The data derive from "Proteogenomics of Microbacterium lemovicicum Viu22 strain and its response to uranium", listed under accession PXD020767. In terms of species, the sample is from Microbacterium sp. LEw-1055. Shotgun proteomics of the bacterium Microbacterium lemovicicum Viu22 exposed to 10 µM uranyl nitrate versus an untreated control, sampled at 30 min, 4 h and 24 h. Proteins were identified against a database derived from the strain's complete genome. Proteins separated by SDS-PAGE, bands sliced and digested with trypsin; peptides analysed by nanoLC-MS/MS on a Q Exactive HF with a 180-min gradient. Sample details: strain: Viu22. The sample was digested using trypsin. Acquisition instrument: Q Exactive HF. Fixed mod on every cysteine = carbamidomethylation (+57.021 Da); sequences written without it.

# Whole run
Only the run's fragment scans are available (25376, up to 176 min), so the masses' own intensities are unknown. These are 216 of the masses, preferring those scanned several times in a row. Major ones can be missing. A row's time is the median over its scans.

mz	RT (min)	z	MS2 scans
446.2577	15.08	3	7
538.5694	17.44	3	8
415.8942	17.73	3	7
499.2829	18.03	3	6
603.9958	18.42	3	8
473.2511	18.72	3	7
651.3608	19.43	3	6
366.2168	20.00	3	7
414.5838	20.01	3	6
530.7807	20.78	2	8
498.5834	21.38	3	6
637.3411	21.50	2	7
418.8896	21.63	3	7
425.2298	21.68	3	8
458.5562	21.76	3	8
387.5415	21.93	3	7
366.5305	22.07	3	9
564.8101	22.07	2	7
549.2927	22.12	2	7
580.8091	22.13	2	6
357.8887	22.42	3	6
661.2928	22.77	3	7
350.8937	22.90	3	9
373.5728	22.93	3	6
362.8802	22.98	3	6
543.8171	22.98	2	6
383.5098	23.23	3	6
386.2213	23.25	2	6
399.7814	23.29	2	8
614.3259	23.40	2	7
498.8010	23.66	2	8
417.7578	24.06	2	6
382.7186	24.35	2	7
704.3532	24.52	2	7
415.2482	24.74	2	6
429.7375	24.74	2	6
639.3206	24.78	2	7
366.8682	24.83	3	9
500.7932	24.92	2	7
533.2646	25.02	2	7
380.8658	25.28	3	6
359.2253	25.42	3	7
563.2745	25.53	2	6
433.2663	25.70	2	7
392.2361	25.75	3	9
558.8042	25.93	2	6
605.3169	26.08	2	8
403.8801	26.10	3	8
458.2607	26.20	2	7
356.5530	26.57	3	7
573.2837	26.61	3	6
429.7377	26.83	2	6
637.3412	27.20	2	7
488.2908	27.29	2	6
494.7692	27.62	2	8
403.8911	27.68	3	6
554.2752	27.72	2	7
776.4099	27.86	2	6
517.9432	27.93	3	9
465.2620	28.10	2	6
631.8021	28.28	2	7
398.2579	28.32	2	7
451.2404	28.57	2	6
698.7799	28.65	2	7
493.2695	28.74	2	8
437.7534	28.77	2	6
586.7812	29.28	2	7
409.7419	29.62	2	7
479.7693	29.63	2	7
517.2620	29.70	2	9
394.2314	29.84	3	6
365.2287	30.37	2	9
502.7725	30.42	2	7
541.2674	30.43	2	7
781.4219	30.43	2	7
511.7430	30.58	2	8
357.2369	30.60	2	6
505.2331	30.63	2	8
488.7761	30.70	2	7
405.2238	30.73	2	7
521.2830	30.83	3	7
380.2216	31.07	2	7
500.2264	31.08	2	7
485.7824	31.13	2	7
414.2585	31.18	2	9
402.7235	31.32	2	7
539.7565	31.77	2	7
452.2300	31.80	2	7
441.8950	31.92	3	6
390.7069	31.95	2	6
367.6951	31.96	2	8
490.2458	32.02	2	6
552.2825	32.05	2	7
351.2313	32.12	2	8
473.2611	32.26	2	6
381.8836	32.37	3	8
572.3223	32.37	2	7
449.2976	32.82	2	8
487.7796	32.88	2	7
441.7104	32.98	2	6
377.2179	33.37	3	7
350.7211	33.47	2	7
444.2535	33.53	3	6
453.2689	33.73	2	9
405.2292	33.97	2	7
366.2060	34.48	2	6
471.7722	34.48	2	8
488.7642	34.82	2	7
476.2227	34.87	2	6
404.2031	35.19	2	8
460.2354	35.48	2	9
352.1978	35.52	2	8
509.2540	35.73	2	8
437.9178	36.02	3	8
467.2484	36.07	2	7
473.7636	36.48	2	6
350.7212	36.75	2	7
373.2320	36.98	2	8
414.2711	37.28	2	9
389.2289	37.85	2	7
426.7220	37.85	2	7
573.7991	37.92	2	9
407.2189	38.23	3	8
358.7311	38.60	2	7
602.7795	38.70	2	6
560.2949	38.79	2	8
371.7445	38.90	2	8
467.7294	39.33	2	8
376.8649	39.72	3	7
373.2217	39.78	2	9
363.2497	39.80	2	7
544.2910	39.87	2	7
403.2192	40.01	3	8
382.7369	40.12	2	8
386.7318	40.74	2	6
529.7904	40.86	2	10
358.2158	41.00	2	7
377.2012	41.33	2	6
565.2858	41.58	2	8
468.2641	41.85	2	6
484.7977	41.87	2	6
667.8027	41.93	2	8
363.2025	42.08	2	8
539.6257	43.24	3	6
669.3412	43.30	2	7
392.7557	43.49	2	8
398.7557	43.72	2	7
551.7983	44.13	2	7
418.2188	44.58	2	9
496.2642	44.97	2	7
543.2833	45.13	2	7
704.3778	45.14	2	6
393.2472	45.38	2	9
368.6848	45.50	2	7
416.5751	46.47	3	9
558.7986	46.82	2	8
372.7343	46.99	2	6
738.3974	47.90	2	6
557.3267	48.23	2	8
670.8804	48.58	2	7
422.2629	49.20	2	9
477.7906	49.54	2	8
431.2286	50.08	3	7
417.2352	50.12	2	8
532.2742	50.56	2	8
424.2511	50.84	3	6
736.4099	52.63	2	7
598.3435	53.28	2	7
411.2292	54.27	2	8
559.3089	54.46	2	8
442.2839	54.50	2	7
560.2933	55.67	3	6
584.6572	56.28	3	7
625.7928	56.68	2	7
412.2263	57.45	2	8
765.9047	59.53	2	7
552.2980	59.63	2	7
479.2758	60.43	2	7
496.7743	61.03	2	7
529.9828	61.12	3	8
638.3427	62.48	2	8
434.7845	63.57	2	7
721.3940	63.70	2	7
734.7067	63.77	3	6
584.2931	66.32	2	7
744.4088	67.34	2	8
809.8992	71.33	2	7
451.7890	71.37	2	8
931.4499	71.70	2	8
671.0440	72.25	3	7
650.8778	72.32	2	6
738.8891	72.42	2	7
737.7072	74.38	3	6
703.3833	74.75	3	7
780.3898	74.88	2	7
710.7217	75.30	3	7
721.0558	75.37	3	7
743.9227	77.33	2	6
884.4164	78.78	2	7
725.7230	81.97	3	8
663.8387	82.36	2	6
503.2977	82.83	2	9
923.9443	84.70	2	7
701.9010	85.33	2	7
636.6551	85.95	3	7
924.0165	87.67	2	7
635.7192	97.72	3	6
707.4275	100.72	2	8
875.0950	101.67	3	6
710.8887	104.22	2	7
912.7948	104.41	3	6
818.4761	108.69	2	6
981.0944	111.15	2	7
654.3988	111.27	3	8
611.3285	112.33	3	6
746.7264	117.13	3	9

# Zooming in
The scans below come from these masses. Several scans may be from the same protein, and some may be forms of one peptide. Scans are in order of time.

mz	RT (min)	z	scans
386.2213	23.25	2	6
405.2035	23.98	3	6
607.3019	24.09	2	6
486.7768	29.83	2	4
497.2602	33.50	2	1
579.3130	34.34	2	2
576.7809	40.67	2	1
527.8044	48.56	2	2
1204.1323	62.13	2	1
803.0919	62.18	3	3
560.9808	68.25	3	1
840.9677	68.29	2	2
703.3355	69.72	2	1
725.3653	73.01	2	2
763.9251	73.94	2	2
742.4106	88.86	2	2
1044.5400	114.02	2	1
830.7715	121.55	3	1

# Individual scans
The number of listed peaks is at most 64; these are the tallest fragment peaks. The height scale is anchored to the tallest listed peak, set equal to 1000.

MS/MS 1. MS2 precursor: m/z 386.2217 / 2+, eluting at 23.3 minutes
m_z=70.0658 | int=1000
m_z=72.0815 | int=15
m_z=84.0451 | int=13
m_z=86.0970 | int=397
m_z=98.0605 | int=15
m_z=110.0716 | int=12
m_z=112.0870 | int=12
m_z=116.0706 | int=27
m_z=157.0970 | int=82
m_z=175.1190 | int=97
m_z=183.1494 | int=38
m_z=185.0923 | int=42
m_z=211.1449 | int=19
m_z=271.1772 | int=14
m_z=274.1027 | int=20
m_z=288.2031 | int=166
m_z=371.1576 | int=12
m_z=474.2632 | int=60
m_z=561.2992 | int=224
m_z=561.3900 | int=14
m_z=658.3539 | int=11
ID: LPSGEIR 99%
Identified fragments:
P immonium	70.0658
E-H2O immonium	84.0451
L/I immonium	86.0970
R-NH3 immonium	112.0870
internal PS-CO	157.0970
y(1)	175.1190
a(2)	183.1494
internal PS	185.0923
b(2)	211.1449
y(2)-NH3	271.1772
internal SGE	274.1027
y(2)	288.2031
internal PSGE	371.1576
y(4)	474.2632
y(5)	561.2992
y(6)	658.3539

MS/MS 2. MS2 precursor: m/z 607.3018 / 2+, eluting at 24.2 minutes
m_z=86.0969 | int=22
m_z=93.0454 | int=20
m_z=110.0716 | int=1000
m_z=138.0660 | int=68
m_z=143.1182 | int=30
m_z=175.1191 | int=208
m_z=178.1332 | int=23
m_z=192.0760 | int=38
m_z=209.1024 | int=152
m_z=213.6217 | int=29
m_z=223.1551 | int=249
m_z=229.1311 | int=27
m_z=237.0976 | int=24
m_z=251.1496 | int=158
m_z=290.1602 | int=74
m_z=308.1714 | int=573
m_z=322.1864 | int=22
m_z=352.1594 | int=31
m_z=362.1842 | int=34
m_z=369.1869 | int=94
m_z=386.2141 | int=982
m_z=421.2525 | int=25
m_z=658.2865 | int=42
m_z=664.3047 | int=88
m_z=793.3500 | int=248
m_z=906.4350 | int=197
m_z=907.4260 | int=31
ID: VAHIEYDPNR 99%
Identified fragments:
L/I immonium	86.0969
H immonium	110.0716
a(2)	143.1182
y(1)	175.1191
internal AH	209.1024
internal HI-CO	223.1551
internal HI	251.1496
b(3)-H2O	290.1602
b(3)	308.1714
internal AHI	322.1864
y(3)-NH3	369.1869
y(3)	386.2141
b(4)	421.2525
y(5)	664.3047
y(6)	793.3500
y(7)	906.4350
b(8)-H2O	907.4260

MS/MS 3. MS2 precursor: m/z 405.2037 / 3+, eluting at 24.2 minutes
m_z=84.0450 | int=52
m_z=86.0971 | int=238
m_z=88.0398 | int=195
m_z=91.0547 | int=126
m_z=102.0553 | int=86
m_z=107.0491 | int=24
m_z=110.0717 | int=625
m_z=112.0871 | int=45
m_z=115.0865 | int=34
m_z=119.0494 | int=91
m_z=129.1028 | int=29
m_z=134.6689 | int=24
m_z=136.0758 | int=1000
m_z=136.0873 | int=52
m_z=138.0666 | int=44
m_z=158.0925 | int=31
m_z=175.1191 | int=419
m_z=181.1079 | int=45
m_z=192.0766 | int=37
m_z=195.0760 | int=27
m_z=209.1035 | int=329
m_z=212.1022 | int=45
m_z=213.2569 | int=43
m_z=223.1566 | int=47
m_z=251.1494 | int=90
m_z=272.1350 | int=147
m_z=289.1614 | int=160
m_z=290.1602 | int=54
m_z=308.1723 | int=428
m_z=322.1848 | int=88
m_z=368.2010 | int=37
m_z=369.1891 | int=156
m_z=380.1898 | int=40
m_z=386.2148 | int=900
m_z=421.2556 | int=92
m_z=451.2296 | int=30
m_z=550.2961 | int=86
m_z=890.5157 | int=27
Same neutral mass as scan 2, in a different charge state and at about the same time. Shared peaks include scan 2's b(3), b(4), y(1) and y(3).
ID: VAHIEYDPNR 99%
Identified fragments:
E-H2O immonium	84.0450
L/I immonium	86.0971
D immonium	88.0398
E immonium	102.0553
H immonium	110.0717
R-NH3 immonium	112.0871
Y immonium	136.0758
y(1)-NH3	158.0925
y(1)	175.1191
internal AH-CO	181.1079
internal AH	209.1035
internal PN	212.1022
internal HI-CO	223.1566
internal HI	251.1494
y(2)-NH3	272.1350
y(2)	289.1614
b(3)-H2O	290.1602
b(3)	308.1723
internal AHI	322.1848
y(3)-H2O	368.2010
y(3)-NH3	369.1891
internal HIE	380.1898
y(3)	386.2148
b(4)	421.2556
internal AHIE	451.2296
b(5)	550.2961

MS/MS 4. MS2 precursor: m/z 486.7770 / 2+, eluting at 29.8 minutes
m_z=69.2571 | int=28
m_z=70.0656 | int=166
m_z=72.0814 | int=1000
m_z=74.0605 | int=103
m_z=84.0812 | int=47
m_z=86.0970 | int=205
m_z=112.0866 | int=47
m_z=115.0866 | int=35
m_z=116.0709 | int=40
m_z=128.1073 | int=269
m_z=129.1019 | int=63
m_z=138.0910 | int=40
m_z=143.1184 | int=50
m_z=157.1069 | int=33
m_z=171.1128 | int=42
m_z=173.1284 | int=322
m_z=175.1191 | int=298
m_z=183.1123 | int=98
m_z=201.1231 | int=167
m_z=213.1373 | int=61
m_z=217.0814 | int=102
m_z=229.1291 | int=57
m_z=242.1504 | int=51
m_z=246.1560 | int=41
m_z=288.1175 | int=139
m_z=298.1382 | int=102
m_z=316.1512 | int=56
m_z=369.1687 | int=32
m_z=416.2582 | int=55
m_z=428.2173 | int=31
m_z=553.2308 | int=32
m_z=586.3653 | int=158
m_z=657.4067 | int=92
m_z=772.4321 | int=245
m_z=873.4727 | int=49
ID: VTDAVAAVAR 99%
Identified fragments:
V immonium	72.0814
T immonium	74.0605
R-NH3 immonium	112.0866
internal AV-CO	143.1184
y(1)-H2O	157.1069
internal AV	171.1128
a(2)	173.1284
y(1)	175.1191
b(2)-H2O	183.1123
b(2)	201.1231
internal TD	217.0814
y(2)-NH3	229.1291
internal AVA	242.1504
y(2)	246.1560
internal TDA	288.1175
b(3)-H2O	298.1382
b(3)	316.1512
y(4)	416.2582
y(6)	586.3653
y(7)	657.4067
y(8)	772.4321
y(9)	873.4727

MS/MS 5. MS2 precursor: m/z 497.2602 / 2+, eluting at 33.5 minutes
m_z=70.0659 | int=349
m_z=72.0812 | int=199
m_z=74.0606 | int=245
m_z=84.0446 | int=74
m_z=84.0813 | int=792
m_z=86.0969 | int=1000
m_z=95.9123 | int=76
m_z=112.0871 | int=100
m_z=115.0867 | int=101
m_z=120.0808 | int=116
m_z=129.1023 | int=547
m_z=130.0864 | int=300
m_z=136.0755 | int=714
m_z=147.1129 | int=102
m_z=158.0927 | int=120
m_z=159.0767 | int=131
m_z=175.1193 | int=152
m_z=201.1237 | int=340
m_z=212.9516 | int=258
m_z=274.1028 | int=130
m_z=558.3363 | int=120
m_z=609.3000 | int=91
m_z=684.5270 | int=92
ID: no peptide assigned

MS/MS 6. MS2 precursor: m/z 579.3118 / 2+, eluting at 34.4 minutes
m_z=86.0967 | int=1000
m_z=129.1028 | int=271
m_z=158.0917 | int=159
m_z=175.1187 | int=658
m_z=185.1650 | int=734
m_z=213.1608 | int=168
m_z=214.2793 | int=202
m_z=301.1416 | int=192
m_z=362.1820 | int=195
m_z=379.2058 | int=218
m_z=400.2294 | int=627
ID: LVTEESVPGAR 90%
Identified fragments:
L/I immonium	86.0967
y(1)-NH3	158.0917
y(1)	175.1187
a(2)	185.1650
b(2)	213.1608
y(4)	400.2294

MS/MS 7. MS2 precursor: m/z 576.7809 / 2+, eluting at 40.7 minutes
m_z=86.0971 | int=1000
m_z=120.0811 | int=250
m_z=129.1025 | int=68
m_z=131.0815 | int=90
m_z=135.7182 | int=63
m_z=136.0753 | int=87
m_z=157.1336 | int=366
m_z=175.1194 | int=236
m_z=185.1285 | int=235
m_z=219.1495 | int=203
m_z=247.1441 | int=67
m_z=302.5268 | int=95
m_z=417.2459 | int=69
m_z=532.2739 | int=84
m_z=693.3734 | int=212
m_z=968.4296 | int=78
ID: LASAYDDIER 90%
Identified fragments:
L/I immonium	86.0971
Y immonium	136.0753
a(2)	157.1336
y(1)	175.1194
b(2)	185.1285
y(3)	417.2459
y(4)	532.2739
y(8)	968.4296

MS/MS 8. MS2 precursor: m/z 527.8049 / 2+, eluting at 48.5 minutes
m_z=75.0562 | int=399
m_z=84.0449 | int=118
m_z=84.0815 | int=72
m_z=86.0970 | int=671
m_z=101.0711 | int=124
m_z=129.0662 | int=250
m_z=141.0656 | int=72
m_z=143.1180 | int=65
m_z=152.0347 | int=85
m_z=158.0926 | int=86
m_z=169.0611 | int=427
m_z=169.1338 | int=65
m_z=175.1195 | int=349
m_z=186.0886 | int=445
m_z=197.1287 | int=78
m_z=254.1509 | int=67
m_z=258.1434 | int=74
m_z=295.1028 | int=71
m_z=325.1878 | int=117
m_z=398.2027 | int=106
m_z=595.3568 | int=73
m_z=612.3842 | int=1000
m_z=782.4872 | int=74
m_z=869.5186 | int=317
ID: GQSGLPVQLR 90%
Identified fragments:
Q-NH3 immonium	84.0449
L/I immonium	86.0970
Q immonium	101.0711
a(2)	158.0926
b(2)-NH3	169.0611
internal PV-CO	169.1338
y(1)	175.1195
b(2)	186.0886
internal PV	197.1287
internal SGL	258.1434
internal PVQ	325.1878
y(5)-NH3	595.3568
y(5)	612.3842
y(7)	782.4872
y(8)	869.5186

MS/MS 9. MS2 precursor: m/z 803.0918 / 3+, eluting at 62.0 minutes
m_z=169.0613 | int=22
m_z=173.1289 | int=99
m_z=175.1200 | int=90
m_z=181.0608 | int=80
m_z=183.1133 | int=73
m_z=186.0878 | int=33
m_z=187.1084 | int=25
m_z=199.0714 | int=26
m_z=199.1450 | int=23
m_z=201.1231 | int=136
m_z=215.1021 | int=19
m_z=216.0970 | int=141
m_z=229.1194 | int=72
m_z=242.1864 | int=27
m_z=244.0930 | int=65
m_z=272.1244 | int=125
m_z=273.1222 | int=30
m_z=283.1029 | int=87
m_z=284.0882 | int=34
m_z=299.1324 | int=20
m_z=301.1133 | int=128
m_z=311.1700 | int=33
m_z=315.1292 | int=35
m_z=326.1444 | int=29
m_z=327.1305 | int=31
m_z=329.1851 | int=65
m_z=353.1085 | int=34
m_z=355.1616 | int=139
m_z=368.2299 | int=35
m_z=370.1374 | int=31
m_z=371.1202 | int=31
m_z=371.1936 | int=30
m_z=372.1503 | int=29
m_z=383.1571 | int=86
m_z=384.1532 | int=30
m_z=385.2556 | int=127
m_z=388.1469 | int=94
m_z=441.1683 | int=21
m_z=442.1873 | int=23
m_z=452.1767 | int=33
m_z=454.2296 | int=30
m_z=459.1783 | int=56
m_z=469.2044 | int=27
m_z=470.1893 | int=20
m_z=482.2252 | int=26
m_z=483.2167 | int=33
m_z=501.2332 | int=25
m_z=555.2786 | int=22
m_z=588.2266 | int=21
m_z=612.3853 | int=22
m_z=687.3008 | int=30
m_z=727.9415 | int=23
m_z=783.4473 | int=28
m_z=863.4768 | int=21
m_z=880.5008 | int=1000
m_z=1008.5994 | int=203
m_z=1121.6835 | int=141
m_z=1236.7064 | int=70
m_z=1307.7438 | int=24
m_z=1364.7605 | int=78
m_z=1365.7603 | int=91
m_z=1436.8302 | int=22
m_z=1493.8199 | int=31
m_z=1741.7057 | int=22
ID: LSQGDVVESGAGADIKPGNNLPLR 99%
Identified fragments:
a(2)	173.1289
y(1)	175.1200
b(2)-H2O	183.1133
internal QG	186.0878
internal DV-CO	187.1084
internal VV	199.1450
b(2)	201.1231
internal DV	215.1021
internal SQ	216.0970
internal VE	229.1194
internal IK	242.1864
internal GAD	244.0930
internal GDV	272.1244
internal SQG	273.1222
internal QGD	301.1133
b(3)-H2O	311.1700
internal AGAD	315.1292
b(3)	329.1851
y(3)-NH3	368.2299
internal GDVV	371.1936
y(3)	385.2556
internal SQGD	388.1469
b(5)-H2O	483.2167
b(5)	501.2332
y(5)	612.3853
y(7)	783.4473
y(8)-NH3	863.4768
y(8)	880.5008
y(9)	1008.5994
y(10)	1121.6835
y(11)	1236.7064
y(12)	1307.7438
y(13)	1364.7605
y(13) 13C	1365.7603

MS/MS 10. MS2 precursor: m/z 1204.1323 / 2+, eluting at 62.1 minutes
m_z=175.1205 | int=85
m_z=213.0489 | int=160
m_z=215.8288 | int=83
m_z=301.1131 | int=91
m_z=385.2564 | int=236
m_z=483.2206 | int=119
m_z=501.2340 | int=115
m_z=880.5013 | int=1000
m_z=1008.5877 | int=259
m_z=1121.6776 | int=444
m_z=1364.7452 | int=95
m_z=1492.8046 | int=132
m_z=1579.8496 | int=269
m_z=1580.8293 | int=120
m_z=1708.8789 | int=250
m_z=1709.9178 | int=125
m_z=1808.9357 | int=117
The same neutral mass as scan 9, in a different charge state and at about the same time. Recurring here: scan 9's b(5), y(1), y(3), y(8), y(9), y(10) and y(13).
ID: LSQGDVVESGAGADIKPGNNLPLR 90%
Identified fragments:
y(1)	175.1205
internal QGD	301.1131
y(3)	385.2564
b(5)-H2O	483.2206
b(5)	501.2340
y(8)	880.5013
y(9)	1008.5877
y(10)	1121.6776
y(13)	1364.7452
y(15)	1492.8046
y(16)	1579.8496
y(17)	1708.8789

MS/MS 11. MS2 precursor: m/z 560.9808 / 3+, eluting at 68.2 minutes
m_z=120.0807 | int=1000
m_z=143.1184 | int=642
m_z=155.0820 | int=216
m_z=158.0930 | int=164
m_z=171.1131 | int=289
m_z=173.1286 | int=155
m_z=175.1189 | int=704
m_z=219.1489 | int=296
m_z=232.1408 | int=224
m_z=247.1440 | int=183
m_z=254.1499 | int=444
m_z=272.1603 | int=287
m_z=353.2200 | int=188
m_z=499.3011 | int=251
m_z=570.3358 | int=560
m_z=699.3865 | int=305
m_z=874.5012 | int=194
ID: GITVVPGSGTLEAGPAVR 90%
Identified fragments:
a(2)	143.1184
internal PG	155.0820
y(1)-NH3	158.0930
b(2)	171.1131
y(1)	175.1189
b(3)-H2O	254.1499
b(3)	272.1603
b(4)-H2O	353.2200
y(5)	499.3011
y(6)	570.3358

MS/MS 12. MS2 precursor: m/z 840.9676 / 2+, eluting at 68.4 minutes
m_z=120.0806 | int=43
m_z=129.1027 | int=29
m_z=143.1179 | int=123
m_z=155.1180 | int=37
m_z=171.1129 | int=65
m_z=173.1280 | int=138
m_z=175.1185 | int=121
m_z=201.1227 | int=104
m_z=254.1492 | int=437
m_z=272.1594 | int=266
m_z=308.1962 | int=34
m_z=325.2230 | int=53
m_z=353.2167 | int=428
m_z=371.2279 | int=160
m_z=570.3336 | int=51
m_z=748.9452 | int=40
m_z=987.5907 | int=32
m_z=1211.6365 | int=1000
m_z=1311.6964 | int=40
The same neutral mass as scan 11, in a different charge state and at about the same time. The peaks in common include scan 11's b(2), b(3), y(1) and y(6).
ID: GITVVPGSGTLEAGPAVR 90%
Identified fragments:
a(2)	143.1179
b(2)	171.1129
internal TV-CO	173.1280
y(1)	175.1185
internal TV	201.1227
b(3)-H2O	254.1492
b(3)	272.1594
b(4)-H2O	353.2167
b(4)	371.2279
y(6)	570.3336
y(13)	1211.6365

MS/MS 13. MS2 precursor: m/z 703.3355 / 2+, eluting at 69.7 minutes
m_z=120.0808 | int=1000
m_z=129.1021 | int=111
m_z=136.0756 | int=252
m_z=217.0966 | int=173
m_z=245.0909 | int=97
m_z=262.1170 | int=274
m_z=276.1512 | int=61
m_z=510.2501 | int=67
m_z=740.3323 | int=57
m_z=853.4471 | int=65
ID: FNYGAITEYAEK 90%
Identified fragments:
F immonium	120.0808
y(1)-H2O	129.1021
Y immonium	136.0756
b(2)-NH3	245.0909
b(2)	262.1170
y(2)	276.1512
y(4)	510.2501
y(6)	740.3323
y(7)	853.4471

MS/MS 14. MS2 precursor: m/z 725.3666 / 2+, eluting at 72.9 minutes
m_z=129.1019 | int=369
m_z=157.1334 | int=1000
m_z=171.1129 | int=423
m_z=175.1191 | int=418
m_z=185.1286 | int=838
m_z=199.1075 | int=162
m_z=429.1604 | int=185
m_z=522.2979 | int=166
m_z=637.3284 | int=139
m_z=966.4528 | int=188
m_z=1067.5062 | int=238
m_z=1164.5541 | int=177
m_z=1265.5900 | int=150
ID: AITPTDDVDAYLR 99%
Identified fragments:
a(2)	157.1334
internal TP-CO	171.1129
y(1)	175.1191
b(2)	185.1286
internal TP	199.1075
internal PTDD	429.1604
y(4)	522.2979
y(5)	637.3284
y(8)	966.4528
y(9)	1067.5062
y(10)	1164.5541
y(11)	1265.5900

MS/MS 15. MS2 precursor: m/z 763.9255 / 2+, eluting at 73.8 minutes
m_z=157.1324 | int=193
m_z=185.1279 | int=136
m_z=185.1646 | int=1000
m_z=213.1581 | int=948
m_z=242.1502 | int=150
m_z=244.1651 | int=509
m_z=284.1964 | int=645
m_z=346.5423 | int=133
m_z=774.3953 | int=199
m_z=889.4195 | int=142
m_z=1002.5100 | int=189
ID: LVALQLDGSGSELPK 90%
Identified fragments:
internal AL-CO	157.1324
internal AL	185.1279
a(2)	185.1646
b(2)	213.1581
internal LQ	242.1502
y(2)	244.1651
b(3)	284.1964
y(8)	774.3953
y(9)	889.4195
y(10)	1002.5100

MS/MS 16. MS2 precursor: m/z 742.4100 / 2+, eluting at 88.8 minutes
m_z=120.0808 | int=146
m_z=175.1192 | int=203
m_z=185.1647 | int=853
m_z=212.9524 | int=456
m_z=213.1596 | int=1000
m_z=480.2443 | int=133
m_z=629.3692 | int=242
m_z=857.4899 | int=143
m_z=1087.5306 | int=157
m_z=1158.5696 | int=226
ID: VLIADDLDGAAAALR 90%
Identified fragments:
y(1)	175.1192
a(2)	185.1647
b(2)	213.1596
y(7)	629.3692
y(9)	857.4899
y(11)	1087.5306
y(12)	1158.5696

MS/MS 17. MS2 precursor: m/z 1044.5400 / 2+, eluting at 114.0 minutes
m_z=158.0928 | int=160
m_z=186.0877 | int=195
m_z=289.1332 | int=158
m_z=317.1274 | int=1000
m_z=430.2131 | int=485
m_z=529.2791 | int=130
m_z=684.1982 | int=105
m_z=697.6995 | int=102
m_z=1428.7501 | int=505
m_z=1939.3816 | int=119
ID: NAMIVMPSADLDLAASDLIK 90%
Identified fragments:
a(2)	158.0928
b(2)	186.0877
a(3)	289.1332
b(3)	317.1274
b(4)	430.2131
b(5)	529.2791
y(14)	1428.7501

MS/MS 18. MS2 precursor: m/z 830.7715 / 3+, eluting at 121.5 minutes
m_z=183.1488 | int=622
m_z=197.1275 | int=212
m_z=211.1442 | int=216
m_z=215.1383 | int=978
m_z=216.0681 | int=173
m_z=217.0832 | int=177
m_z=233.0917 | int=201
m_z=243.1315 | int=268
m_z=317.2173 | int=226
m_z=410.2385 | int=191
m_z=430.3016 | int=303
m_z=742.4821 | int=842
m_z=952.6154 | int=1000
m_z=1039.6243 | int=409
ID: EIATGSDLDVYSEASPLGAAILGLK 60%
Identified fragments:
internal PL-CO	183.1488
internal PL	211.1442
a(2)	215.1383
internal SE	217.0832
b(2)	243.1315
y(3)	317.2173
internal PLGAA	410.2385
y(4)	430.3016
y(8)	742.4821
y(10)	952.6154

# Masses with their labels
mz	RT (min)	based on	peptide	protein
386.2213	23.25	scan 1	LPSGEIR	rplB
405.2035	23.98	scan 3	VAHIEYDPNR	rplB
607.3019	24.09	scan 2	VAHIEYDPNR	rplB
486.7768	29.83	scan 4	VTDAVAAVAR	-
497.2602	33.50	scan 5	no label	-
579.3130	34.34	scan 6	LVTEESVPGAR	-
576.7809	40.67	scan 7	LASAYDDIER	-
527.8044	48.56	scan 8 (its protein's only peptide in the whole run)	GQSGLPVQLR	cytochrome-c oxidase (A0A147F632) (rests on one peptide)
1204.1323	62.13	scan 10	LSQGDVVESGAGADIKPGNNLPLR	rplB
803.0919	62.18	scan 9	LSQGDVVESGAGADIKPGNNLPLR	rplB
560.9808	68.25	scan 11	GITVVPGSGTLEAGPAVR	-
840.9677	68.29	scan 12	GITVVPGSGTLEAGPAVR	-
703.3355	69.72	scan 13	FNYGAITEYAEK	-
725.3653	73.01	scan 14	AITPTDDVDAYLR	-
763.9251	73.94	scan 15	LVALQLDGSGSELPK	-
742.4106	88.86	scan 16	VLIADDLDGAAAALR	-
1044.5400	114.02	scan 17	NAMIVMPSADLDLAASDLIK	-
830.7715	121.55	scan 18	EIATGSDLDVYSEASPLGAAILGLK (uncertain)	-

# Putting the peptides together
- Scans 1, 2, 3, 9 and 10: 3 peptides of Large ribosomal subunit protein uL2 (rplB, A0A147F533, Microbacterium testaceum). These scans cover residues 79-88, 111-134 and 177-183 of its 279 residues.